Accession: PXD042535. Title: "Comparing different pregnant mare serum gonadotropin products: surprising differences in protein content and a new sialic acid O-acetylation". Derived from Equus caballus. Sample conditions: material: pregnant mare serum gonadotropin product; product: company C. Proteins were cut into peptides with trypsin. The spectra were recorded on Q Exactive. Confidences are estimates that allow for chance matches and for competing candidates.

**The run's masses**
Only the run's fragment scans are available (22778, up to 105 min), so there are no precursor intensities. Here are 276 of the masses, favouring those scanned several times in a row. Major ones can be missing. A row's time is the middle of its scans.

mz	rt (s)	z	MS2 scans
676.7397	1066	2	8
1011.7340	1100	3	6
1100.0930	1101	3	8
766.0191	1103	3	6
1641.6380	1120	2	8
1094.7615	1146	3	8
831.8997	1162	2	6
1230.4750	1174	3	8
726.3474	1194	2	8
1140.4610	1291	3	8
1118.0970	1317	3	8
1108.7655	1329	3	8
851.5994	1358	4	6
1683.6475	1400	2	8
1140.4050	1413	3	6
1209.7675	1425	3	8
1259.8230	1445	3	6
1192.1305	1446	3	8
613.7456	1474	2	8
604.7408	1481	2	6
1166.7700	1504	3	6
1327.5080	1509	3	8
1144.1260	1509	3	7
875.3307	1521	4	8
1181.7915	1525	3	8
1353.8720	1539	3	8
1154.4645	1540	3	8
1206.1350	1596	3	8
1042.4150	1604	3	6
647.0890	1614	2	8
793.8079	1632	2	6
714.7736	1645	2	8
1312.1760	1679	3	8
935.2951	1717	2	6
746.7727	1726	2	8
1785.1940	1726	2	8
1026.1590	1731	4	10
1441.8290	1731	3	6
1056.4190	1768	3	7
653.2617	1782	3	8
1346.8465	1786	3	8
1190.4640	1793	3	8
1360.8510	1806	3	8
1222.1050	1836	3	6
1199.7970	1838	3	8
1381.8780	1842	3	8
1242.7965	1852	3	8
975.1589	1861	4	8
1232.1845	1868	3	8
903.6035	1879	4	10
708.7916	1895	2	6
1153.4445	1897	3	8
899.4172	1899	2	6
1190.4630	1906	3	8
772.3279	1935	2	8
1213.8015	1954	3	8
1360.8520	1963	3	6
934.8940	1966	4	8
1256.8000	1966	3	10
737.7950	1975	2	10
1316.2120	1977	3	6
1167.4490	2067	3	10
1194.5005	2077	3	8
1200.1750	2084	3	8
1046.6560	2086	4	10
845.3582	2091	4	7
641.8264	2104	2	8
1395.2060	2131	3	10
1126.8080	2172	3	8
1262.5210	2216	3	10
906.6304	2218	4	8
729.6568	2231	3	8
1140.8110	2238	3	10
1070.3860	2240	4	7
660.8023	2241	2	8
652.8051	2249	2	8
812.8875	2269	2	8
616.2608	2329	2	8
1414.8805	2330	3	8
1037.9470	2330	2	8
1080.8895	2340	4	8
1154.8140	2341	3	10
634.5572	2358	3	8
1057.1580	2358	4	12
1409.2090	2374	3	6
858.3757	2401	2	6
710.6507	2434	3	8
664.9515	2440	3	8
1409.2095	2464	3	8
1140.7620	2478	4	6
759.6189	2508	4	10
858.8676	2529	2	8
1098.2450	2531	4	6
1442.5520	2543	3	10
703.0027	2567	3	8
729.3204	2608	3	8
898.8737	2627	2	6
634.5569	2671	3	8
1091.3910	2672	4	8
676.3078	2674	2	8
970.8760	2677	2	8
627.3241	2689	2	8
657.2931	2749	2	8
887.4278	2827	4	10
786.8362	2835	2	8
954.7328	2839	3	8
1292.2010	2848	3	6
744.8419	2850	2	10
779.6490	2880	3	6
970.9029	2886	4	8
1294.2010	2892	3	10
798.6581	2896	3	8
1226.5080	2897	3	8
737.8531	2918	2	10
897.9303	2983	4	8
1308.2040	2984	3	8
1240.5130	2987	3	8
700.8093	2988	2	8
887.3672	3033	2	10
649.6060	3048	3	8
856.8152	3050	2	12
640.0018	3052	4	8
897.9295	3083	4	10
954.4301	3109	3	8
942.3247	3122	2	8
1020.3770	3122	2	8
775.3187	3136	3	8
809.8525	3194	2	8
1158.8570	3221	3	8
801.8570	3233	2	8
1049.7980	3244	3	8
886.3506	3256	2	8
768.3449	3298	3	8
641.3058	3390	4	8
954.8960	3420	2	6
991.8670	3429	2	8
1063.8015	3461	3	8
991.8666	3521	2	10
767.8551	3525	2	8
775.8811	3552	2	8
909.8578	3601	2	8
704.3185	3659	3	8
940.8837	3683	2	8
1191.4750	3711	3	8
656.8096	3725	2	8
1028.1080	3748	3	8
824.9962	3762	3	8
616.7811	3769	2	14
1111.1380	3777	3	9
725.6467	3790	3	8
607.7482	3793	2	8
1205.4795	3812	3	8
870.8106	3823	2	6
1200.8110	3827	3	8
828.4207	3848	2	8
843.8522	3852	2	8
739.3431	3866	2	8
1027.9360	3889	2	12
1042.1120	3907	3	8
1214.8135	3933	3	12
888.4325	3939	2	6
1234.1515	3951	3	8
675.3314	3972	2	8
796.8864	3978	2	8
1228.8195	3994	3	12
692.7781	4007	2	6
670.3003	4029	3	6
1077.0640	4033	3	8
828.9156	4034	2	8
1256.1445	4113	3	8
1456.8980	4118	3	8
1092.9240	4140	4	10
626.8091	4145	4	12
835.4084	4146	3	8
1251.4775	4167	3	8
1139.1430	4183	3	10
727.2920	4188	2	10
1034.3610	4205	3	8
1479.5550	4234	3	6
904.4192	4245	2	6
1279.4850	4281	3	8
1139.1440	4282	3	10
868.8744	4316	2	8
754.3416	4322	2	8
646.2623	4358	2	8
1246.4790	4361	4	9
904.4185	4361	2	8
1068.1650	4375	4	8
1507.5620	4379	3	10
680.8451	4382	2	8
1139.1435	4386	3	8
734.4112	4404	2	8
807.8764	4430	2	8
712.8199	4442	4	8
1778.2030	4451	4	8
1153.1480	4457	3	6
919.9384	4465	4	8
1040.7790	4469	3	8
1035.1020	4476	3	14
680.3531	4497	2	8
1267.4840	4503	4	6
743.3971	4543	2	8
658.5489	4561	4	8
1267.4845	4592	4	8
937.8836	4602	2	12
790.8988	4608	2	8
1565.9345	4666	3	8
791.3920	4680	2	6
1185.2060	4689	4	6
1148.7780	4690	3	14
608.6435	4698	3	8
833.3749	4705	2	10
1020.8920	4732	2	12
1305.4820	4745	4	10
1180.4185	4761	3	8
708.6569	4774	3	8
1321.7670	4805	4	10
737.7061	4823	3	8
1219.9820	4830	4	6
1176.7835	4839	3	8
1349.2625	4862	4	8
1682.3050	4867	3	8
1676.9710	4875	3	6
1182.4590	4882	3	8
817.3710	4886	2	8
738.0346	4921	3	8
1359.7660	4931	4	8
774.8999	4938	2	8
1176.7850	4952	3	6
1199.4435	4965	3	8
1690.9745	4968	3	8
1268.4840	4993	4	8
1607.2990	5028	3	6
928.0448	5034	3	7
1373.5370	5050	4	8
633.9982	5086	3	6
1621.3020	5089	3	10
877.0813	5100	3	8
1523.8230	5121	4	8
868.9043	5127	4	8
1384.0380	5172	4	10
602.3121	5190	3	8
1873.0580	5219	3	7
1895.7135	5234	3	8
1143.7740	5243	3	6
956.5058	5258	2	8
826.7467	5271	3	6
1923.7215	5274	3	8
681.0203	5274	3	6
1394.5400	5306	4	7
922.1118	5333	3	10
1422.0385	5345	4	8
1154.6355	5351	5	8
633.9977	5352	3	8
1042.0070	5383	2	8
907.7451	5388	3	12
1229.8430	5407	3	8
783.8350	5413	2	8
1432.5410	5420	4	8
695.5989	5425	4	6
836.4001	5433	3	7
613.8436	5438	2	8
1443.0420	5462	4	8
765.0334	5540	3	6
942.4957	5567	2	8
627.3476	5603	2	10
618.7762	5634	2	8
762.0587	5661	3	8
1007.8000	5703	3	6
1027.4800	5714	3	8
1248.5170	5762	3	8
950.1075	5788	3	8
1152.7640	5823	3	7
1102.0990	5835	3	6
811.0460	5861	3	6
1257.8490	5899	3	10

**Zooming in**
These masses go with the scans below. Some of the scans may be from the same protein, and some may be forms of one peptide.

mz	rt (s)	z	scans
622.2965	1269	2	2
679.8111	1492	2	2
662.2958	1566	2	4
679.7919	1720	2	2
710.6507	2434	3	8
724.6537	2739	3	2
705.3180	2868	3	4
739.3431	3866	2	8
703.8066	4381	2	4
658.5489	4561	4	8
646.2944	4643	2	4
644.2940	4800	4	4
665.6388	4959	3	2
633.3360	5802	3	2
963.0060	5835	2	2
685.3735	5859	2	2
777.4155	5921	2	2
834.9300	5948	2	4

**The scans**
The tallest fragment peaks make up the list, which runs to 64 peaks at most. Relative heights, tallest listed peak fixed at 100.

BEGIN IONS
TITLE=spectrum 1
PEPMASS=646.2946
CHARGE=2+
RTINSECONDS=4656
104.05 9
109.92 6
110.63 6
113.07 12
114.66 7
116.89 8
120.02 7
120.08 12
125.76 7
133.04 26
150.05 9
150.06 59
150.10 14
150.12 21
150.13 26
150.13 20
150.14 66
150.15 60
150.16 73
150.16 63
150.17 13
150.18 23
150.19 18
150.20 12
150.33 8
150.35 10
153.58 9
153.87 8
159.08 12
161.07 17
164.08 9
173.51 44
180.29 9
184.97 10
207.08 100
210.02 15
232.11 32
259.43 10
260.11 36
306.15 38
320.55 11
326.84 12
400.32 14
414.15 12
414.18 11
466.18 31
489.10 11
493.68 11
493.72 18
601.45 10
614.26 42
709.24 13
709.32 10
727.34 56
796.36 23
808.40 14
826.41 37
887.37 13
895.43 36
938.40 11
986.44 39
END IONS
Top candidate: EFHEAIVC[Carbamidomethyl]VGM
Conf.: confident
Other contenders: n/a
Protein: Lipocalin/cytosolic fatty-acid binding domain-containing protein (LOC100050100, A0A9L0RPN5)
Peak identities: 104.05: immonium M, 120.08: immonium F, 133.04: immonium C(cam), 150.06: y_1, 207.08: y_2, 306.15: y_3, 414.18: b_3, 466.18: y_4, 493.72: b_8 2+, 614.26: b_5, 709.32: b_6-H2O, 727.34: b_6, 808.40: b_7-H2O, 826.41: b_7, 986.44: b_8

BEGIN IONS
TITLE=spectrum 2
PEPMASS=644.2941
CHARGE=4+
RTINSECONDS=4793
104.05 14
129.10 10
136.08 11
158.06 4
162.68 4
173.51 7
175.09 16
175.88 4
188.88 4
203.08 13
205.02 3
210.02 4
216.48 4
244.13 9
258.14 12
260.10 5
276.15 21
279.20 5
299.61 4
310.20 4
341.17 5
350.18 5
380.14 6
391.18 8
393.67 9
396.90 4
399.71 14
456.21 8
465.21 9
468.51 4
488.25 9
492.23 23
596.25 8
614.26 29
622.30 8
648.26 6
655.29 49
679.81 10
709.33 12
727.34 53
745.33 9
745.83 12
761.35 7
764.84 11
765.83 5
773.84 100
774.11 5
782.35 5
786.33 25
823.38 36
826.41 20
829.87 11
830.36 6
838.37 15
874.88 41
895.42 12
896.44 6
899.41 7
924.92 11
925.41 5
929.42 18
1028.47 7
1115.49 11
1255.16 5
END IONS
Against scan 1, this peptide measures about 1282.57 Da heavier. The peaks in common include that scan's b_5, b_6 and b_7.
Top candidate: EFHEAIVCVGMDKSEIMYTDEK
Conf.: confident
Other contenders: n/a
Protein: Lipocalin/cytosolic fatty-acid binding domain-containing protein (LOC100050100, A0A9L0RPN5)
Peak identities: 104.05: immonium M, 129.10: y_1-H2O, 136.08: immonium Y, 175.09: internal-VC-CO, 203.08: internal-VC, 244.13: internal-DK, 258.14: y_2-H2O, 260.10: internal-CVG, 276.15: y_2, 380.14: internal-YTD, 391.18: y_3, 393.67: y_6 2+, 456.21: b_8-H2O 2+, 465.21: b_8 2+, 492.23: y_4, 596.25: b_5-H2O, 614.26: b_5, 622.30: y_10 2+, 655.29: y_5, 679.81: y_11 2+, 709.33: b_6-H2O, 727.34: b_6, 745.33: y_12 2+, 745.83: y_12 2+ M+1, 786.33: y_6, 823.38: y_14 2+, 826.41: b_7, 838.37: b_15 2+, 874.88: y_15 2+, 899.41: y_7, 929.42: b_8, 1028.47: y_8, 1115.49: y_9

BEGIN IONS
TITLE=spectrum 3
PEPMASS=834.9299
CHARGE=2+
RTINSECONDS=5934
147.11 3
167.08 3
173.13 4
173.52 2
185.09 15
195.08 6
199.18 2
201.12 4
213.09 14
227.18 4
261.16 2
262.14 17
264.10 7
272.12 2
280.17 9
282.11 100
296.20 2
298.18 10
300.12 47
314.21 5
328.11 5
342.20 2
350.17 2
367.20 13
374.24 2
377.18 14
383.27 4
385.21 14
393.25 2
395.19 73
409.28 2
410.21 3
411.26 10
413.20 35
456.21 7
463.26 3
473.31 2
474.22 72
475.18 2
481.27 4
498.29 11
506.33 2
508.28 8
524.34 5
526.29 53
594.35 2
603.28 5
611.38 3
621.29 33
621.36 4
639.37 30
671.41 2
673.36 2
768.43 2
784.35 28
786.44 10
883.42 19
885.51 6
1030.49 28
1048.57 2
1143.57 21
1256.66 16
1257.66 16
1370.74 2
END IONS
Top candidate: DPSIILFVYFPDDK
Conf.: confident
Other contenders: n/a
Protein: Lipocalin/cytosolic fatty-acid binding domain-containing protein (LOC100050100, A0A9L0RPN5)
Peak identities: 147.11: y_1, 173.13: internal-SI-CO, 185.09: a_2, 195.08: b_2-H2O, 199.18: internal-II-CO, 201.12: internal-SI, 213.09: b_2, 227.18: internal-II, 261.16: internal-LF, 262.14: y_2, 272.12: a_3, 280.17: internal-PSI-H2O, 282.11: b_3-H2O, 296.20: internal-SII-H2O, 298.18: internal-PSI, 300.12: b_3, 314.21: internal-SII, 328.11: internal-PDD, 374.24: internal-ILF, 385.21: a_4, 395.19: b_4-H2O, 410.21: internal-FVY, 411.26: internal-PSII, 413.20: b_4, 456.21: y_4-H2O, 473.31: internal-ILFV, 474.22: y_4, 475.18: internal-FPDD, 498.29: a_5, 508.28: b_5-H2O, 524.34: internal-PSIIL, 526.29: b_5, 603.28: y_5-H2O, 611.38: a_6, 621.29: y_5, 621.36: b_6-H2O, 639.37: b_6, 671.41: internal-PSIILF, 768.43: b_7-H2O, 784.35: y_6, 786.44: b_7, 883.42: y_7, 885.51: b_8, 1030.49: y_8, 1048.57: b_9, 1143.57: y_9, 1256.66: y_10, 1257.66: y_10 M+1

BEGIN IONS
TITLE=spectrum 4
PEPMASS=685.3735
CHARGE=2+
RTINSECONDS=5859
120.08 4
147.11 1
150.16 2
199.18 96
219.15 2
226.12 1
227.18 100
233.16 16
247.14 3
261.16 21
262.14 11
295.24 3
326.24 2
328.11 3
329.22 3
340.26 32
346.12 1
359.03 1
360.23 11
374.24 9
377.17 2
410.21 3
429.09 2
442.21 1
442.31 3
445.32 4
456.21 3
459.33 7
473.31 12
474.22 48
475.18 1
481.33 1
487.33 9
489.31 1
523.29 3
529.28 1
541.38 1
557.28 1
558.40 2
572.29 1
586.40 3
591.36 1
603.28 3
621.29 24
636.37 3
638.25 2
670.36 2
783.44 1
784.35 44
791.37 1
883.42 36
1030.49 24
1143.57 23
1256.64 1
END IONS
Relative to scan 3, this peptide measures about 299.11 Da lighter. The peaks in common include that scan's y_1, y_2, y_4, y_5, y_6, y_7, y_8 and y_9. Moved by the same mass: scan 3's b_5 to 227.18 (b_2 here), b_6 to 340.26 (b_3 here), b_7 to 487.33 (b_4 here), b_8 to 586.40 (b_5 here).
Top candidate: IILFVYFPDDK
Conf.: confident
Other contenders: n/a
Protein: Lipocalin/cytosolic fatty-acid binding domain-containing protein (LOC100050100, A0A9L0RPN5)
Peak identities: 120.08: immonium F, 147.11: y_1, 199.18: a_2, 219.15: internal-FV-CO, 227.18: b_2, 233.16: internal-LF-CO, 247.14: internal-FV, 261.16: internal-LF, 262.14: y_2, 328.11: internal-PDD, 340.26: b_3, 360.23: internal-LFV, 374.24: internal-ILF, 377.17: y_3, 410.21: internal-FVY, 442.21: y_7 2+, 456.21: y_4-H2O, 459.33: a_4, 473.31: internal-ILFV, 474.22: y_4, 475.18: internal-FPDD, 487.33: b_4, 523.29: internal-LFVY, 557.28: internal-FVYF, 558.40: a_5, 572.29: y_9 2+, 586.40: b_5, 603.28: y_5-H2O, 621.29: y_5, 784.35: y_6, 883.42: y_7, 1030.49: y_8, 1143.57: y_9

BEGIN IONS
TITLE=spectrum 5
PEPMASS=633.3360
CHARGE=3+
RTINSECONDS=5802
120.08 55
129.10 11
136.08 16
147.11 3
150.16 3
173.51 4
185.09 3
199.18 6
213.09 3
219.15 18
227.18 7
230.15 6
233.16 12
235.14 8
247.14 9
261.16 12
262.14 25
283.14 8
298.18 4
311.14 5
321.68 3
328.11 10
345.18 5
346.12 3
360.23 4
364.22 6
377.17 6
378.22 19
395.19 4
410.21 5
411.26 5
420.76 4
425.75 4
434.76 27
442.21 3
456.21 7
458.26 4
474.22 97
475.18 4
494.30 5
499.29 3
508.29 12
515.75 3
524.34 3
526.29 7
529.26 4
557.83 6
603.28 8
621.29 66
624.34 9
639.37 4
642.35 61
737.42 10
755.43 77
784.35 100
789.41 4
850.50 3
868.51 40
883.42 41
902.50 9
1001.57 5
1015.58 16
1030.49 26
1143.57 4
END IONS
Compared with scan 3, the neutral mass is about 229.14 Da heavier. Recurring here: scan 3's y_1, y_2, y_4, y_5, y_6, y_7, y_8 and y_9. Shifted by that mass: scan 3's b_3 to 529.26 (b_5 here), b_4 to 642.35 (b_6 here), b_5 to 755.43 (b_7 here), b_6 to 868.51 (b_8 here), b_7 to 1015.58 (b_9 here).
Top candidate: TKDPSIILFVYFPDDK
Conf.: confident
Other contenders: n/a
Protein: Lipocalin/cytosolic fatty-acid binding domain-containing protein (LOC100050100, A0A9L0RPN5)
Peak identities: 120.08: immonium F, 129.10: y_1-H2O, 136.08: immonium Y, 147.11: y_1, 185.09: internal-PS, 199.18: internal-II-CO, 213.09: internal-DP, 219.15: internal-FV-CO, 227.18: internal-II, 230.15: b_2, 233.16: internal-LF-CO, 247.14: internal-FV, 261.16: internal-LF, 262.14: y_2, 283.14: internal-YF-CO, 298.18: internal-PSI, 311.14: internal-YF, 321.68: b_6 2+, 328.11: internal-PDD, 345.18: b_3, 360.23: internal-LFV, 377.17: y_3, 378.22: b_7 2+, 410.21: internal-FVY, 411.26: internal-PSII, 425.75: b_8-H2O 2+, 434.76: b_8 2+, 442.21: y_7 2+, 456.21: y_4-H2O, 474.22: y_4, 475.18: internal-FPDD, 499.29: b_9-H2O 2+, 508.29: b_9 2+, 515.75: y_8 2+, 524.34: internal-PSIIL, 529.26: b_5, 557.83: b_10 2+, 603.28: y_5-H2O, 621.29: y_5, 624.34: b_6-H2O, 642.35: b_6, 737.42: b_7-H2O, 755.43: b_7, 784.35: y_6, 850.50: b_8-H2O, 868.51: b_8, 883.42: y_7, 1015.58: b_9, 1030.49: y_8, 1143.57: y_9

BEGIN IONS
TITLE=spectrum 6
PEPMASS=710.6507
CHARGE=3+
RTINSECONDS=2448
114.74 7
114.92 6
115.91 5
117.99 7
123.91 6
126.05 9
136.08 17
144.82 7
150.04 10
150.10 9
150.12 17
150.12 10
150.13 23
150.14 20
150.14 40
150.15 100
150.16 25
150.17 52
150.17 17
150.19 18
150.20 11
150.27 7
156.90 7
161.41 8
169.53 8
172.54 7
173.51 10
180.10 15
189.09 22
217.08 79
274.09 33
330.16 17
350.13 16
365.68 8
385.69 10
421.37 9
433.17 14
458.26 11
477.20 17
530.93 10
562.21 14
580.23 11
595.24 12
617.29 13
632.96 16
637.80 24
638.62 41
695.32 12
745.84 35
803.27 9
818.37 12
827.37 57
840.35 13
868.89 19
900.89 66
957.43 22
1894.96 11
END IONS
Top candidate: SEIM[Oxidation]YTDEKQDQCGPLEK
Conf.: probable
Other contenders: n/a
Protein: Lipocalin/cytosolic fatty-acid binding domain-containing protein (LOC100050100, A0A9L0RPN5)
Peak identities: 136.08: immonium Y, 189.09: a_2, 217.08: b_2, 330.16: b_3, 477.20: b_4, 637.80: y_11 2+, 638.62: y_16 3+, 695.32: y_12 2+, 745.84: y_13 2+, 818.37: y_14-H2O 2+, 827.37: y_14 2+, 868.89: y_15-CH4SO 2+, 900.89: y_15 2+, 957.43: y_16 2+

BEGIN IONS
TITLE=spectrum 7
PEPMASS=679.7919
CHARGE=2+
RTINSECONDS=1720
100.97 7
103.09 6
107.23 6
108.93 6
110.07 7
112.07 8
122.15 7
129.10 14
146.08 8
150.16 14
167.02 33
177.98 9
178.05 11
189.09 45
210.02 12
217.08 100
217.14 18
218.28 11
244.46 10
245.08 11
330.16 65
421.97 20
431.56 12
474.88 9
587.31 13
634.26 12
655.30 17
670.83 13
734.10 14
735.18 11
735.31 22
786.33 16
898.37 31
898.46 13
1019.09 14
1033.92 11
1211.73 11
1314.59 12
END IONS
Top candidate: SEIMYTDEKQD
Conf.: confident
Other contenders: n/a
Protein: Lipocalin/cytosolic fatty-acid binding domain-containing protein (LOC100050100, A0A9L0RPN5)
Peak identities: 189.09: a_2, 217.08: b_2, 245.08: y_2-NH3, 330.16: b_3, 634.26: y_5, 735.31: y_6, 898.37: y_7

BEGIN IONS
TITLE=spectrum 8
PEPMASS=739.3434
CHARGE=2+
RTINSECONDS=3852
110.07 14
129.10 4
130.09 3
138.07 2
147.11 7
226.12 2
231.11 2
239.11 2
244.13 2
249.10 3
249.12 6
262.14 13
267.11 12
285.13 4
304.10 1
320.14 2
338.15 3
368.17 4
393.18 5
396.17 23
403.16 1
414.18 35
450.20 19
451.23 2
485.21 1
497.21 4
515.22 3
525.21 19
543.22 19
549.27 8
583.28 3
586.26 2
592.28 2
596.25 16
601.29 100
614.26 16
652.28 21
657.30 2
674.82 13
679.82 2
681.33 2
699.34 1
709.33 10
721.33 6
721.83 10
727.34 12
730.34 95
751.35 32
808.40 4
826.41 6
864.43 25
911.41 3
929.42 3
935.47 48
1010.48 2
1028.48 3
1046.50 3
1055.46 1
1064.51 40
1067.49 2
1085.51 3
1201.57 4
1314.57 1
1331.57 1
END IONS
Relative to scan 1, this peptide measures about 186.10 Da heavier. Recurring here: that scan's b_3, b_5, b_6 and b_7. Shifted by that mass: that scan's y_2 to 393.18 (y_3 here), y_4 to 652.28 (y_6 here).
Top candidate: EFHEAIVCVGMDK
Conf.: confident
Other contenders: n/a
Protein: Lipocalin/cytosolic fatty-acid binding domain-containing protein (LOC100050100, A0A9L0RPN5)
Peak identities: 110.07: immonium H, 129.10: y_1-H2O, 130.09: y_1-NH3, 147.11: y_1, 239.11: internal-HE-CO, 244.13: y_2-H2O, 249.10: internal-HE-H2O, 249.12: a_2, 262.14: y_2, 267.11: internal-HE, 285.13: internal-FH, 304.10: internal-GMD, 320.14: internal-HEA-H2O, 338.15: internal-HEA, 393.18: y_3, 396.17: b_3-H2O, 403.16: internal-VGMD, 414.18: b_3, 450.20: y_4, 451.23: internal-HEAI, 485.21: internal-FHEA, 515.22: a_4, 525.21: b_4-H2O, 543.22: b_4, 549.27: y_5, 586.26: a_5, 592.28: y_11-H2O 2+, 596.25: b_5-H2O, 601.29: y_11 2+, 614.26: b_5, 652.28: y_6, 674.82: y_12 2+, 699.34: a_6, 709.33: b_6-H2O, 727.34: b_6, 730.34: parent-H2O 2+, 751.35: y_7, 808.40: b_7-H2O, 826.41: b_7, 864.43: y_8, 911.41: b_8-H2O, 929.42: b_8, 935.47: y_9, 1010.48: b_9-H2O, 1028.48: b_9, 1046.50: y_10-H2O, 1064.51: y_10, 1067.49: b_10-H2O, 1085.51: b_10, 1201.57: y_11, 1331.57: b_12

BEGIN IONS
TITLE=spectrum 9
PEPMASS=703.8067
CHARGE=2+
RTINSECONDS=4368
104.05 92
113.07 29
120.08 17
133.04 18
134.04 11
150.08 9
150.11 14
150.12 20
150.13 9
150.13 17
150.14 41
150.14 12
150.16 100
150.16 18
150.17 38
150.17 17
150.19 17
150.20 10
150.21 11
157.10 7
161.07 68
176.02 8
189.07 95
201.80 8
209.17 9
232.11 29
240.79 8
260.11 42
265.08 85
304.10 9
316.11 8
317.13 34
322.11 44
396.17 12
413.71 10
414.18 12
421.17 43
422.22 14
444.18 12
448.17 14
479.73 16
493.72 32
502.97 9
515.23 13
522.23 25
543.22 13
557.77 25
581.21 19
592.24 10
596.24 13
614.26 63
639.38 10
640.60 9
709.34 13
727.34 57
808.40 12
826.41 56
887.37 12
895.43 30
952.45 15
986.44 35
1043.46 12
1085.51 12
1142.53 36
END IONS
Compared with scan 8, this peptide measures about 71.07 Da lighter. The peaks in common include scan 8's b_3, b_4, b_5, b_6 and b_7. Shifted by that mass: that scan's y_3 to 322.11, y_6 to 581.21 (y_5 here).
Top candidate: EFHEAIVC[Carbamidomethyl]VGMD
Conf.: confident
Other contenders: n/a
Protein: Lipocalin/cytosolic fatty-acid binding domain-containing protein (LOC100050100, A0A9L0RPN5)
Peak identities: 104.05: immonium M, 120.08: immonium F, 133.04: immonium C(cam), 134.04: y_1, 157.10: internal-VG, 161.07: internal-GM-CO, 189.07: internal-GM, 232.11: internal-VC[Carbamidomethyl]-CO, 260.11: internal-VC[Carbamidomethyl], 265.08: y_2, 304.10: y_3-H2O, 317.13: internal-C[Carbamidomethyl]VG, 322.11: y_3, 396.17: b_3-H2O, 413.71: b_7 2+, 414.18: b_3, 421.17: y_4, 448.17: internal-C[Carbamidomethyl]VGM, 493.72: b_8 2+, 515.23: a_4, 543.22: b_4, 581.21: y_5, 596.24: b_5-H2O, 614.26: b_5, 709.34: b_6-H2O, 727.34: b_6, 808.40: b_7-H2O, 826.41: b_7, 986.44: b_8, 1085.51: b_9, 1142.53: b_10

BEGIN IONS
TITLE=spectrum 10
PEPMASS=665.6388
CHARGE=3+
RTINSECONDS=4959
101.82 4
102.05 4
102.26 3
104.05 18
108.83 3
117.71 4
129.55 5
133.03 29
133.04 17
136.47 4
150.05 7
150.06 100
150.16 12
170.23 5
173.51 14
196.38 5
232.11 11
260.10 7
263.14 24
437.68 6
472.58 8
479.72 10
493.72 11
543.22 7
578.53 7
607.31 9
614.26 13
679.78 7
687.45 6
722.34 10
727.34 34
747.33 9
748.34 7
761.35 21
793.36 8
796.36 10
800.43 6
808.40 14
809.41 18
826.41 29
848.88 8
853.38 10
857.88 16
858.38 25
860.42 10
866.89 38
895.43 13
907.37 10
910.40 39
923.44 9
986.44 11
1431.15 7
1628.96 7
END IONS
Against scan 8, this peptide measures about 517.22 Da heavier. The peaks in common include that scan's b_4, b_5, b_6 and b_7. Shifted by that mass: scan 8's y_3 to 910.40 (y_8 here).
Top candidate: EFHEAIVC[Carbamidomethyl]VGMDKSEIM
Conf.: confident
Other contenders: n/a
Protein: Lipocalin/cytosolic fatty-acid binding domain-containing protein (LOC100050100, A0A9L0RPN5)
Peak identities: 102.05: a_1, 104.05: immonium M, 133.04: immonium C(cam), 150.06: y_1, 232.11: internal-VC[Carbamidomethyl]-CO, 260.10: internal-VC[Carbamidomethyl], 263.14: y_2, 493.72: b_8 2+, 543.22: b_4, 607.31: y_5, 614.26: b_5, 722.34: y_6, 727.34: b_6, 793.36: b_14-H2O 2+, 808.40: b_7-H2O, 826.41: b_7, 853.38: y_7, 857.88: b_15-H2O 2+, 858.38: b_15-NH3 2+, 866.89: b_15 2+, 910.40: y_8, 923.44: b_16 2+, 986.44: b_8

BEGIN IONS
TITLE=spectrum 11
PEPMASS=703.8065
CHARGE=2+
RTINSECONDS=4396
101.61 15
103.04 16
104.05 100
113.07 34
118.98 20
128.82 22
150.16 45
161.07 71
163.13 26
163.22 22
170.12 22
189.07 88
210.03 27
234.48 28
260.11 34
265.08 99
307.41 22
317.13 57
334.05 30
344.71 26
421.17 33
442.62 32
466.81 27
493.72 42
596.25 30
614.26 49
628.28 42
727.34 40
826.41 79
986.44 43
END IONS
The same precursor as scan 9 and at about the same time. Shared peaks include that scan's b_5, b_6, b_7, b_8, b_8 2+, y_2 and y_4.
Top candidate: EFHEAIVC[Carbamidomethyl]VGMD
Conf.: probable
Other contenders: n/a
Protein: Lipocalin/cytosolic fatty-acid binding domain-containing protein (LOC100050100, A0A9L0RPN5)
Peak identities: 104.05: immonium M, 161.07: internal-GM-CO, 189.07: internal-GM, 260.11: internal-VC[Carbamidomethyl], 265.08: y_2, 317.13: internal-C[Carbamidomethyl]VG, 421.17: y_4, 493.72: b_8 2+, 596.25: b_5-H2O, 614.26: b_5, 628.28: b_11-H2O 2+, 727.34: b_6, 826.41: b_7, 986.44: b_8

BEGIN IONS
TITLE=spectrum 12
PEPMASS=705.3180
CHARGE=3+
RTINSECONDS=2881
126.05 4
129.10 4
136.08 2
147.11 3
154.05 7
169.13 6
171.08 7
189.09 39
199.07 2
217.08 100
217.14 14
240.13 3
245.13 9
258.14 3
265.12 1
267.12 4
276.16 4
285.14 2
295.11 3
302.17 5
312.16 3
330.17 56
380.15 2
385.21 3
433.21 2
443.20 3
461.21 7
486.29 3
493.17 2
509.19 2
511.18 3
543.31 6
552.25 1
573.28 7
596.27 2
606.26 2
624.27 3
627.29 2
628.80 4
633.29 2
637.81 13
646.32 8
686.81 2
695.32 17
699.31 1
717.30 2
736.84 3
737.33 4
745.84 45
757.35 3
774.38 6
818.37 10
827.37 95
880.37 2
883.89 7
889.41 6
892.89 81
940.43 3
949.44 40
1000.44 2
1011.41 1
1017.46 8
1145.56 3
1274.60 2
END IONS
Against scan 6, the neutral mass is about 16.00 Da lighter. Recurring here: scan 6's b_2, b_3, y_11 2+, y_12 2+, y_13 2+ and y_14 2+. Shifted by that mass, divided by the ion's charge: that scan's b_4 to 461.21, y_15 2+ to 892.89, y_16 2+ to 949.44, y_16 3+ to 633.29.
Top candidate: SEIMYTDEKQDQCGPLEK
Conf.: confident
Other contenders: n/a
Protein: Lipocalin/cytosolic fatty-acid binding domain-containing protein (LOC100050100, A0A9L0RPN5)
Peak identities: 129.10: y_1-H2O, 136.08: immonium Y, 147.11: y_1, 189.09: a_2, 199.07: b_2-H2O, 217.08: b_2, 217.14: internal-IM-CO, 245.13: internal-IM, 258.14: y_2-H2O, 265.12: internal-YT, 267.12: internal-MY-CO, 276.16: y_2, 295.11: internal-MY, 302.17: a_3, 312.16: b_3-H2O, 330.17: b_3, 380.15: internal-YTD, 433.21: a_4, 443.20: b_4-H2O, 461.21: b_4, 486.29: y_4, 509.19: internal-YTDE, 511.18: internal-MYTD, 543.31: y_5, 573.28: y_10 2+, 596.27: a_5, 606.26: b_5-H2O, 624.27: b_5, 628.80: y_11-H2O 2+, 633.29: y_16 3+, 637.81: y_11 2+, 646.32: y_6, 686.81: y_12-NH3 2+, 695.32: y_12 2+, 699.31: parent-H2O 3+, 736.84: y_13-H2O 2+, 737.33: y_13-NH3 2+, 745.84: y_13 2+, 757.35: y_7-NH3, 774.38: y_7, 818.37: y_14-H2O 2+, 827.37: y_14 2+, 883.89: y_15-H2O 2+, 889.41: y_8, 892.89: y_15 2+, 940.43: y_16-H2O 2+, 949.44: y_16 2+, 1000.44: y_9-NH3, 1017.46: y_9, 1145.56: y_10, 1274.60: y_11

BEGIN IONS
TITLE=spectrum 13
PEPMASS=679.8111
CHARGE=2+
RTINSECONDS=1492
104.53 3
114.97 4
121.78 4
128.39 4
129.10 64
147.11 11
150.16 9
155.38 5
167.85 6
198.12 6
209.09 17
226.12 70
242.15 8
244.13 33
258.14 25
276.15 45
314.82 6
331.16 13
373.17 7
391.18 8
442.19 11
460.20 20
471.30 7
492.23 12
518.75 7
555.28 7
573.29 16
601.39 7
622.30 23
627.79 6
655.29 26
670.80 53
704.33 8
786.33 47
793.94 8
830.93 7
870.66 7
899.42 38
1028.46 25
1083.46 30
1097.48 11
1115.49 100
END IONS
Against scan 2, this peptide measures about 1215.54 Da lighter. Recurring here: that scan's y_3, y_4, y_5, y_6, y_7, y_8, y_9 and y_10 2+.
Top candidate: DKSEIMYTDEK
Conf.: confident
Other contenders: n/a
Protein: Lipocalin/cytosolic fatty-acid binding domain-containing protein (LOC100050100, A0A9L0RPN5)
Peak identities: 129.10: y_1-H2O, 147.11: y_1, 226.12: b_2-H2O, 244.13: b_2, 258.14: y_2-H2O, 276.15: y_2, 331.16: b_3, 373.17: y_3-H2O, 391.18: y_3, 442.19: b_4-H2O, 460.20: b_4, 492.23: y_4, 555.28: b_5-H2O, 573.29: b_5, 622.30: y_10 2+, 655.29: y_5, 670.80: parent-H2O 2+, 704.33: b_6, 786.33: y_6, 899.42: y_7, 1028.46: y_8, 1083.46: b_9, 1097.48: y_9-H2O, 1115.49: y_9

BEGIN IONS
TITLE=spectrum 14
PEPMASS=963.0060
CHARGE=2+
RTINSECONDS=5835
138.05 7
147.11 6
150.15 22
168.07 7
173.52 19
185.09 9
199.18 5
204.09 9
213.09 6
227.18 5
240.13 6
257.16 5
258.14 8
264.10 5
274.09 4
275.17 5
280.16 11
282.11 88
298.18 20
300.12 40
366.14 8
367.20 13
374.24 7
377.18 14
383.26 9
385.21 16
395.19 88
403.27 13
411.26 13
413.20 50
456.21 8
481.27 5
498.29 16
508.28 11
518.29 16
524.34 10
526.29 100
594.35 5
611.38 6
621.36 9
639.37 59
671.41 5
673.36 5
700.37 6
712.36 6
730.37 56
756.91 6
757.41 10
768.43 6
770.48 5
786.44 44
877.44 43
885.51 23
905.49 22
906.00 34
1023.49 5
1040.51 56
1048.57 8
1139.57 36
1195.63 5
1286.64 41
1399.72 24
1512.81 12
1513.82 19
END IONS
Relative to scan 3, this peptide measures about 256.15 Da heavier. The peaks in common include that scan's b_3, b_4, b_5, b_6, b_7, b_8, b_9 and y_1. Shifted by that mass: scan 3's y_2 to 518.29 (y_4 here), y_4 to 730.37 (y_6 here), y_5 to 877.44 (y_7 here), y_6 to 1040.51 (y_8 here), y_7 to 1139.57 (y_9 here).
Top candidate: DPSIILFVYFPDDKQK
Conf.: confident
Other contenders: n/a
Protein: Lipocalin/cytosolic fatty-acid binding domain-containing protein (LOC100050100, A0A9L0RPN5)
Peak identities: 147.11: y_1, 185.09: a_2, 199.18: internal-II-CO, 213.09: b_2, 227.18: internal-II, 257.16: y_2-H2O, 258.14: y_2-NH3, 275.17: y_2, 280.16: internal-PSI-H2O, 282.11: b_3-H2O, 298.18: internal-PSI, 300.12: b_3, 374.24: internal-ILF, 385.21: a_4, 395.19: b_4-H2O, 403.27: y_3, 411.26: internal-PSII, 413.20: b_4, 456.21: internal-PDDK, 498.29: a_5, 508.28: b_5-H2O, 518.29: y_4, 524.34: internal-PSIIL, 526.29: b_5, 611.38: a_6, 621.36: b_6-H2O, 639.37: b_6, 671.41: internal-PSIILF, 700.37: y_11 2+, 712.36: y_6-H2O, 730.37: y_6, 756.91: y_12 2+, 757.41: y_12 2+ M+1, 768.43: b_7-H2O, 786.44: b_7, 877.44: y_7, 885.51: b_8, 905.49: y_15 2+, 906.00: y_15 2+ M+1, 1040.51: y_8, 1048.57: b_9, 1139.57: y_9, 1286.64: y_10, 1399.72: y_11, 1512.81: y_12, 1513.82: y_12 M+1

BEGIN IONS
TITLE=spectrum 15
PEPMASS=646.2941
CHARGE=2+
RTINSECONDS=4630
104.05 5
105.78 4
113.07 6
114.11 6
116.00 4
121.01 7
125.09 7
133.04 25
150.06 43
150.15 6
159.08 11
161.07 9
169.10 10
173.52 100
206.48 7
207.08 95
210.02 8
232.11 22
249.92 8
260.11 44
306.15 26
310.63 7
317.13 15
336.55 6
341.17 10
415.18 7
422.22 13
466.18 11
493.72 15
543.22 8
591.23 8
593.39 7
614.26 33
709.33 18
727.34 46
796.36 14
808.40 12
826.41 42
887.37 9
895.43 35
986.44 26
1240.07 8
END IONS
The same precursor as scan 1 and at about the same time. Recurring here: that scan's b_6, b_7, b_8, b_8 2+, y_1, y_2, y_3 and y_4.
Top candidate: EFHEAIVC[Carbamidomethyl]VGM
Conf.: confident
Other contenders: n/a
Protein: Lipocalin/cytosolic fatty-acid binding domain-containing protein (LOC100050100, A0A9L0RPN5)
Peak identities: 104.05: immonium M, 133.04: immonium C(cam), 150.06: y_1, 207.08: y_2, 232.11: internal-VC[Carbamidomethyl]-CO, 260.11: internal-VC[Carbamidomethyl], 306.15: y_3, 317.13: internal-C[Carbamidomethyl]VG, 466.18: y_4, 493.72: b_8 2+, 543.22: b_4, 614.26: b_5, 709.33: b_6-H2O, 727.34: b_6, 808.40: b_7-H2O, 826.41: b_7, 986.44: b_8

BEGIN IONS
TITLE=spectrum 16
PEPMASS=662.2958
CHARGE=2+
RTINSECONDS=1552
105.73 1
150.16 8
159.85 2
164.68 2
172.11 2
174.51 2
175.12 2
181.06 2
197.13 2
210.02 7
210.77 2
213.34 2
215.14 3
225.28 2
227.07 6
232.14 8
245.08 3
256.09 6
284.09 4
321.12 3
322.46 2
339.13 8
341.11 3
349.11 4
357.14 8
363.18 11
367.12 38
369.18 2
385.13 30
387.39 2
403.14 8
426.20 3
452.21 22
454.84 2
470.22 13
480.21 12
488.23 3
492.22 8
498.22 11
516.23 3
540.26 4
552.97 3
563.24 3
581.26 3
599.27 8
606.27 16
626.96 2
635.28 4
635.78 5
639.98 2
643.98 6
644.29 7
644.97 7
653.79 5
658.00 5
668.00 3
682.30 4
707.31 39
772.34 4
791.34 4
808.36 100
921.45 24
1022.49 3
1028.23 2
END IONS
Top candidate: EN[Deamidated]GTITTNEMGR
Conf.: confident
Other contenders: n/a
Protein: Lipocalin/cytosolic fatty-acid binding domain-containing protein (LOC100050100, A0A9L0RPN5)
Peak identities: 175.12: y_1, 197.13: internal-TI-H2O, 215.14: internal-TI, 227.07: b_2-H2O, 232.14: y_2, 245.08: b_2, 284.09: b_3-H2O, 363.18: y_3, 385.13: b_4-H2O, 403.14: b_4, 488.23: a_5, 492.22: y_4, 498.22: b_5-H2O, 516.23: b_5, 540.26: y_10 2+, 599.27: b_6-H2O, 606.27: y_5, 707.31: y_6, 791.34: y_7-NH3, 808.36: y_7, 921.45: y_8, 1022.49: y_9

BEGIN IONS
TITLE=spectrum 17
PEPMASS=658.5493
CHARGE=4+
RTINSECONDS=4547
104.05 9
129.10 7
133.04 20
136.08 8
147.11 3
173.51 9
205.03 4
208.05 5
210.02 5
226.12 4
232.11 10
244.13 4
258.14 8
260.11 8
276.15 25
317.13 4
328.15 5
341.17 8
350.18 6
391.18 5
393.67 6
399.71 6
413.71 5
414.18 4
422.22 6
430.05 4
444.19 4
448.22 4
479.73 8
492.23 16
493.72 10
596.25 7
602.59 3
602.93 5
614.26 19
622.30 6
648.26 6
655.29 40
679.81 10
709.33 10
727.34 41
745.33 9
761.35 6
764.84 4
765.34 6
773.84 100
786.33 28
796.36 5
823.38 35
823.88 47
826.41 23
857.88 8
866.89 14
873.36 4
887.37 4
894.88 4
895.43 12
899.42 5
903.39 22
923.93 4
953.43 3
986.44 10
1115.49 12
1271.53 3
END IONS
Relative to scan 2, this peptide measures about 57.02 Da heavier. Recurring here: scan 2's y_6, y_6 2+, y_7, y_9, y_10 2+, y_11 2+, y_12 2+ and y_14 2+. Moved by the same mass, divided by the ion's charge: that scan's b_8 to 986.44, b_8 2+ to 493.72, b_15 2+ to 866.89, y_15 2+ to 903.39.
Top candidate: EFHEAIVC[Carbamidomethyl]VGMDKSEIMYTDEK
Conf.: confident
Other contenders: n/a
Protein: Lipocalin/cytosolic fatty-acid binding domain-containing protein (LOC100050100, A0A9L0RPN5)
Peak identities: 104.05: immonium M, 129.10: y_1-H2O, 133.04: immonium C(cam), 136.08: immonium Y, 147.11: y_1, 232.11: internal-VC[Carbamidomethyl]-CO, 244.13: internal-DK, 258.14: y_2-H2O, 260.11: internal-VC[Carbamidomethyl], 276.15: y_2, 317.13: internal-C[Carbamidomethyl]VG, 328.15: y_5 2+, 391.18: y_3, 393.67: y_6 2+, 413.71: b_7 2+, 414.18: b_3, 492.23: y_4, 493.72: b_8 2+, 596.25: b_5-H2O, 602.59: y_15 3+, 602.93: y_15 3+ M+1, 614.26: b_5, 622.30: y_10 2+, 655.29: y_5, 679.81: y_11 2+, 709.33: b_6-H2O, 727.34: b_6, 745.33: y_12 2+, 764.84: y_13-H2O 2+, 765.34: y_13-H2O 2+ M+1, 773.84: y_13 2+, 786.33: y_6, 823.38: y_14 2+, 823.88: y_14 2+ M+1, 826.41: b_7, 857.88: b_15-H2O 2+, 866.89: b_15 2+, 894.88: y_15-NH3 2+, 899.42: y_7, 903.39: y_15 2+, 986.44: b_8, 1115.49: y_9

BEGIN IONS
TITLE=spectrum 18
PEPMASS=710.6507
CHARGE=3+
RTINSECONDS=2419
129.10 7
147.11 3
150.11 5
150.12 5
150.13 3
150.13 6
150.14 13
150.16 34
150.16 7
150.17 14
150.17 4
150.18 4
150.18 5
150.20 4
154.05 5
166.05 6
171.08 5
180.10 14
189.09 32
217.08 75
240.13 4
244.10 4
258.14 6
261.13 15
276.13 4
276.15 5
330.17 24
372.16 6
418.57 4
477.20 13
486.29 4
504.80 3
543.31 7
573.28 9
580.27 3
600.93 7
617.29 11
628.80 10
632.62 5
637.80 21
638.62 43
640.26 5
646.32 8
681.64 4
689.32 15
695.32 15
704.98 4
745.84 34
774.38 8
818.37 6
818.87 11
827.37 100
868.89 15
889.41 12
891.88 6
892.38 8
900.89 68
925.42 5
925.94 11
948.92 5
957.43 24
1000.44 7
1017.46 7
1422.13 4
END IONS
The same precursor as scan 6 and at about the same time. The peaks in common include scan 6's b_4, y_11 2+, y_12 2+, y_13 2+, y_14 2+, y_15 2+, y_16 2+ and y_16 3+.
Top candidate: SEIM[Oxidation]YTDEKQDQCGPLEK
Conf.: confident
Other contenders: n/a
Protein: Lipocalin/cytosolic fatty-acid binding domain-containing protein (LOC100050100, A0A9L0RPN5)
Peak identities: 129.10: y_1-H2O, 147.11: y_1, 189.09: a_2, 217.08: b_2, 258.14: y_2-H2O, 261.13: internal-IM[Oxidation], 276.15: y_2, 330.17: b_3, 477.20: b_4, 486.29: y_4, 543.31: y_5, 573.28: y_10 2+, 600.93: y_15 3+, 628.80: y_11-H2O 2+, 637.80: y_11 2+, 638.62: y_16 3+, 640.26: b_5, 646.32: y_6, 681.64: y_17 3+, 689.32: parent-CH4SO 3+, 695.32: y_12 2+, 745.84: y_13 2+, 774.38: y_7, 818.37: y_14-H2O 2+, 818.87: y_14-H2O 2+ M+1, 827.37: y_14 2+, 868.89: y_15-CH4SO 2+, 889.41: y_8, 891.88: y_15-H2O 2+, 892.38: y_15-NH3 2+, 900.89: y_15 2+, 948.92: y_16-NH3 2+, 957.43: y_16 2+, 1000.44: y_9-NH3, 1017.46: y_9

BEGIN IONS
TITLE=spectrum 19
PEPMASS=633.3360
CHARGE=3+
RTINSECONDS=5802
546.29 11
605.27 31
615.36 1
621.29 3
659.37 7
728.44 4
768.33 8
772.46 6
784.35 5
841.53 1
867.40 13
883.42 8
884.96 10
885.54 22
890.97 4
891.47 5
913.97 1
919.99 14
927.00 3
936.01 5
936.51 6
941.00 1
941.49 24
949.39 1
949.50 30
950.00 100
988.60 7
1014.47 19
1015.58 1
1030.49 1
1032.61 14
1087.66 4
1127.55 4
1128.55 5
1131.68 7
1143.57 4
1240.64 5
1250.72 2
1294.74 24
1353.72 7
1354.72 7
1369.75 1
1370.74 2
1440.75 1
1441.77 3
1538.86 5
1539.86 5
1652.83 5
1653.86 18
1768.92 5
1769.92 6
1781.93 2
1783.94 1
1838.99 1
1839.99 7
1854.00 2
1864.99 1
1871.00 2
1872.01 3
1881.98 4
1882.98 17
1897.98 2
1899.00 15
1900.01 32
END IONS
Same precursor as scan 5 and at about the same time. The peaks in common include that scan's b_9, y_5, y_6, y_7, y_8 and y_9.
Top candidate: TKDPSIILFVYFPDDK
Conf.: likely
Other contenders: n/a
Protein: Lipocalin/cytosolic fatty-acid binding domain-containing protein (LOC100050100, A0A9L0RPN5), if the peptide is right
Peak identities: 621.29: y_5, 784.35: y_6, 883.42: y_7, 949.50: parent 2+, 1015.58: b_9, 1030.49: y_8, 1143.57: y_9, 1369.75: y_11, 1370.74: y_11 M+1, 1897.98: parent

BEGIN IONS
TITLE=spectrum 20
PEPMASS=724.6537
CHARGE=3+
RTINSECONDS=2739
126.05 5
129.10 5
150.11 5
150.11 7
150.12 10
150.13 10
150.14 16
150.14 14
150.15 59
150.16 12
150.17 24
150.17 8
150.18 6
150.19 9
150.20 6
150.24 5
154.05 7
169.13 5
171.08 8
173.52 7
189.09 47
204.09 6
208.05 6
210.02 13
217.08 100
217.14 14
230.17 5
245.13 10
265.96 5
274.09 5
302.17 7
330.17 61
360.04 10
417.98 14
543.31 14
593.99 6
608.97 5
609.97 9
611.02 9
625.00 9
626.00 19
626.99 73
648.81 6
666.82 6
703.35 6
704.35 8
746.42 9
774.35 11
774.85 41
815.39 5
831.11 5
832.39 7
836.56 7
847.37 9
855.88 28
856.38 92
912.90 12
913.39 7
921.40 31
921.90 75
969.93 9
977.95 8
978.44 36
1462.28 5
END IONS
Relative to scan 12, this peptide measures about 58.01 Da heavier. Recurring here: scan 12's b_2, b_3 and y_5. Shifted by that mass, divided by the ion's charge: that scan's y_7 to 832.39, y_11 2+ to 666.82, y_13 2+ to 774.85, y_14 2+ to 856.38, y_15 2+ to 921.90.
Top candidate: SEIMYTDEKQDQ[Deamidated]C[Carbamidomethyl]GPLEK
Conf.: likely
Other contenders: SEIMYTDEKQ[Deamidated]DQC[Carbamidomethyl]GPLEK - unlikely
Protein: Lipocalin/cytosolic fatty-acid binding domain-containing protein (LOC100050100, A0A9L0RPN5)
Peak identities (best match): 129.10: y_1-H2O, 189.09: a_2, 217.08: b_2, 217.14: internal-IM-CO, 245.13: internal-IM, 302.17: a_3, 330.17: b_3, 543.31: y_5, 666.82: y_11 2+, 703.35: y_6, 774.85: y_13 2+, 832.39: y_7, 847.37: y_14-H2O 2+, 856.38: y_14 2+, 912.90: y_15-H2O 2+, 913.39: y_15-NH3 2+, 921.90: y_15 2+, 969.93: y_16-NH3 2+, 978.44: y_16 2+

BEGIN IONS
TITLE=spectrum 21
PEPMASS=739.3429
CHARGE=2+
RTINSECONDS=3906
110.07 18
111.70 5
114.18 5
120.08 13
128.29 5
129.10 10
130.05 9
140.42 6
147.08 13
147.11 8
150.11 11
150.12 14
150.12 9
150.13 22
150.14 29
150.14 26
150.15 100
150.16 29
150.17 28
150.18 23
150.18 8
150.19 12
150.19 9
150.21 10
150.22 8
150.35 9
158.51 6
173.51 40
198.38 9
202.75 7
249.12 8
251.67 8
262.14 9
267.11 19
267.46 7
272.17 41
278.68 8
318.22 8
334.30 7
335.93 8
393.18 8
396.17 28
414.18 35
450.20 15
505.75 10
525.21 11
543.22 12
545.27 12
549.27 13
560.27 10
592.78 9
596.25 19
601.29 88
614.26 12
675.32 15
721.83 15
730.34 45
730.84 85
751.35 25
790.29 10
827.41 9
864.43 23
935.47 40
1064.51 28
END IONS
The same precursor as scan 8. The peaks in common include scan 8's y_3, y_4, y_5, y_7, y_8, y_9, y_10 and y_11 2+.
Top candidate: EFHEAIVCVGMDK
Conf.: confident
Other contenders: n/a
Protein: Lipocalin/cytosolic fatty-acid binding domain-containing protein (LOC100050100, A0A9L0RPN5)
Peak identities: 110.07: immonium H, 120.08: immonium F, 129.10: y_1-H2O, 147.11: y_1, 249.12: a_2, 262.14: y_2, 267.11: internal-HE, 393.18: y_3, 396.17: b_3-H2O, 414.18: b_3, 450.20: y_4, 525.21: b_4-H2O, 543.22: b_4, 549.27: y_5, 596.25: b_5-H2O, 601.29: y_11 2+, 614.26: b_5, 730.34: parent-H2O 2+, 751.35: y_7, 864.43: y_8, 935.47: y_9, 1064.51: y_10

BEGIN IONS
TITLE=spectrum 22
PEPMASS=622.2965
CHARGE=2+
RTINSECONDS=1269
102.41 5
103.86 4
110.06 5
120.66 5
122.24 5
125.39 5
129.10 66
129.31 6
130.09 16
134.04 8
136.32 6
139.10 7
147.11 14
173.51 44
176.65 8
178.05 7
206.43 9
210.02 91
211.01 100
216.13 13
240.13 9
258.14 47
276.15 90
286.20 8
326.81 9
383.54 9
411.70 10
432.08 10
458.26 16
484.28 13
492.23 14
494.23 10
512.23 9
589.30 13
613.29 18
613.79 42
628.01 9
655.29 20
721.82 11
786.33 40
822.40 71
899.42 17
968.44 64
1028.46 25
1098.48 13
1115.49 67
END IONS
Relative to scan 13, the neutral mass is about 115.03 Da lighter. Recurring here: that scan's y_1, y_2, y_4, y_5, y_6, y_7, y_8 and y_9. Shifted by that mass: that scan's b_3 to 216.13 (b_2 here), b_5 to 458.26 (b_4 here), b_6 to 589.30 (b_5 here), b_9 to 968.44 (b_8 here).
Top candidate: KSEIMYTDEK
Conf.: confident
Other contenders: n/a
Protein: Lipocalin/cytosolic fatty-acid binding domain-containing protein (LOC100050100, A0A9L0RPN5)
Peak identities: 129.10: y_1-H2O, 130.09: y_1-NH3, 147.11: y_1, 216.13: b_2, 258.14: y_2-H2O, 276.15: y_2, 458.26: b_4, 492.23: y_4, 589.30: b_5, 613.29: parent-H2O 2+, 613.79: parent-NH3 2+, 655.29: y_5, 786.33: y_6, 899.42: y_7, 968.44: b_8, 1028.46: y_8, 1115.49: y_9

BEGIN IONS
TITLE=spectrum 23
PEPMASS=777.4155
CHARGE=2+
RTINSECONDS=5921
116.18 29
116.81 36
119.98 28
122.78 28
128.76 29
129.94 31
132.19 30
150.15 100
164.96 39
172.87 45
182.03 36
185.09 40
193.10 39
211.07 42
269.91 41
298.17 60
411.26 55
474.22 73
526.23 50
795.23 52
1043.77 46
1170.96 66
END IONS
Against scan 3, this peptide measures about 115.03 Da lighter. The peaks in common include that scan's y_4. Shifted by that mass: that scan's b_3 to 185.09 (b_2 here), b_4 to 298.17 (b_3 here), b_5 to 411.26 (b_4 here).
Top candidate: PSIILFVYFPDDK
Conf.: likely
Other contenders: n/a
Protein: Lipocalin/cytosolic fatty-acid binding domain-containing protein (LOC100050100, A0A9L0RPN5), if the peptide is right
Peak identities: 185.09: b_2, 298.17: b_3, 411.26: b_4, 474.22: y_4

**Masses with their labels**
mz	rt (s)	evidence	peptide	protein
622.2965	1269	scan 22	KSEIMYTDEK	Lipocalin/cytosolic fatty-acid binding domain-containing protein (A0A9L0RPN5)
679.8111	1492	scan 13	DKSEIMYTDEK	Lipocalin/cytosolic fatty-acid binding domain-containing protein (A0A9L0RPN5)
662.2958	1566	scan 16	EN[Deamidated]GTITTNEMGR	Lipocalin/cytosolic fatty-acid binding domain-containing protein (A0A9L0RPN5)
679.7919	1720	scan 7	SEIMYTDEKQD	Lipocalin/cytosolic fatty-acid binding domain-containing protein (A0A9L0RPN5)
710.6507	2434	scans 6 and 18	SEIM[Oxidation]YTDEKQDQCGPLEK	Lipocalin/cytosolic fatty-acid binding domain-containing protein (A0A9L0RPN5)
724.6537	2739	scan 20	SEIMYTDEKQDQ[Deamidated]C[Carbamidomethyl]GPLEK (site uncertain)	Lipocalin/cytosolic fatty-acid binding domain-containing protein (A0A9L0RPN5)
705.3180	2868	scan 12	SEIMYTDEKQDQCGPLEK	Lipocalin/cytosolic fatty-acid binding domain-containing protein (A0A9L0RPN5)
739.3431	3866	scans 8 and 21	EFHEAIVCVGMDK	Lipocalin/cytosolic fatty-acid binding domain-containing protein (A0A9L0RPN5)
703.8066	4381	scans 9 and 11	EFHEAIVC[Carbamidomethyl]VGMD	Lipocalin/cytosolic fatty-acid binding domain-containing protein (A0A9L0RPN5)
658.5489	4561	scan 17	EFHEAIVC[Carbamidomethyl]VGMDKSEIMYTDEK	Lipocalin/cytosolic fatty-acid binding domain-containing protein (A0A9L0RPN5)
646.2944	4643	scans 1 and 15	EFHEAIVC[Carbamidomethyl]VGM	Lipocalin/cytosolic fatty-acid binding domain-containing protein (A0A9L0RPN5)
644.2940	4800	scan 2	EFHEAIVCVGMDKSEIMYTDEK	Lipocalin/cytosolic fatty-acid binding domain-containing protein (A0A9L0RPN5)
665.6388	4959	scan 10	EFHEAIVC[Carbamidomethyl]VGMDKSEIM	Lipocalin/cytosolic fatty-acid binding domain-containing protein (A0A9L0RPN5)
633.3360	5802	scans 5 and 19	TKDPSIILFVYFPDDK	Lipocalin/cytosolic fatty-acid binding domain-containing protein (A0A9L0RPN5)
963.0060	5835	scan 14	DPSIILFVYFPDDKQK	Lipocalin/cytosolic fatty-acid binding domain-containing protein (A0A9L0RPN5)
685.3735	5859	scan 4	IILFVYFPDDK	Lipocalin/cytosolic fatty-acid binding domain-containing protein (A0A9L0RPN5)
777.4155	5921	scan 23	PSIILFVYFPDDK (uncertain)	Lipocalin/cytosolic fatty-acid binding domain-containing protein (A0A9L0RPN5), if the peptide is right
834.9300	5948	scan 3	DPSIILFVYFPDDK	Lipocalin/cytosolic fatty-acid binding domain-containing protein (A0A9L0RPN5)

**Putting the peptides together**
- Scans 1, 2, 3, 4, 5, 6, 7, 8, 9, 10, 11, 12, 13, 14, 15, 16, 17, 18, 20, 21 and 22: 14 peptides of Lipocalin/cytosolic fatty-acid binding domain-containing protein (LOC100050100, A0A9L0RPN5). These scans cover residues 102-113, 122-139 and 158-188 of its 201 residues. Scans 19 and 23 may belong here too.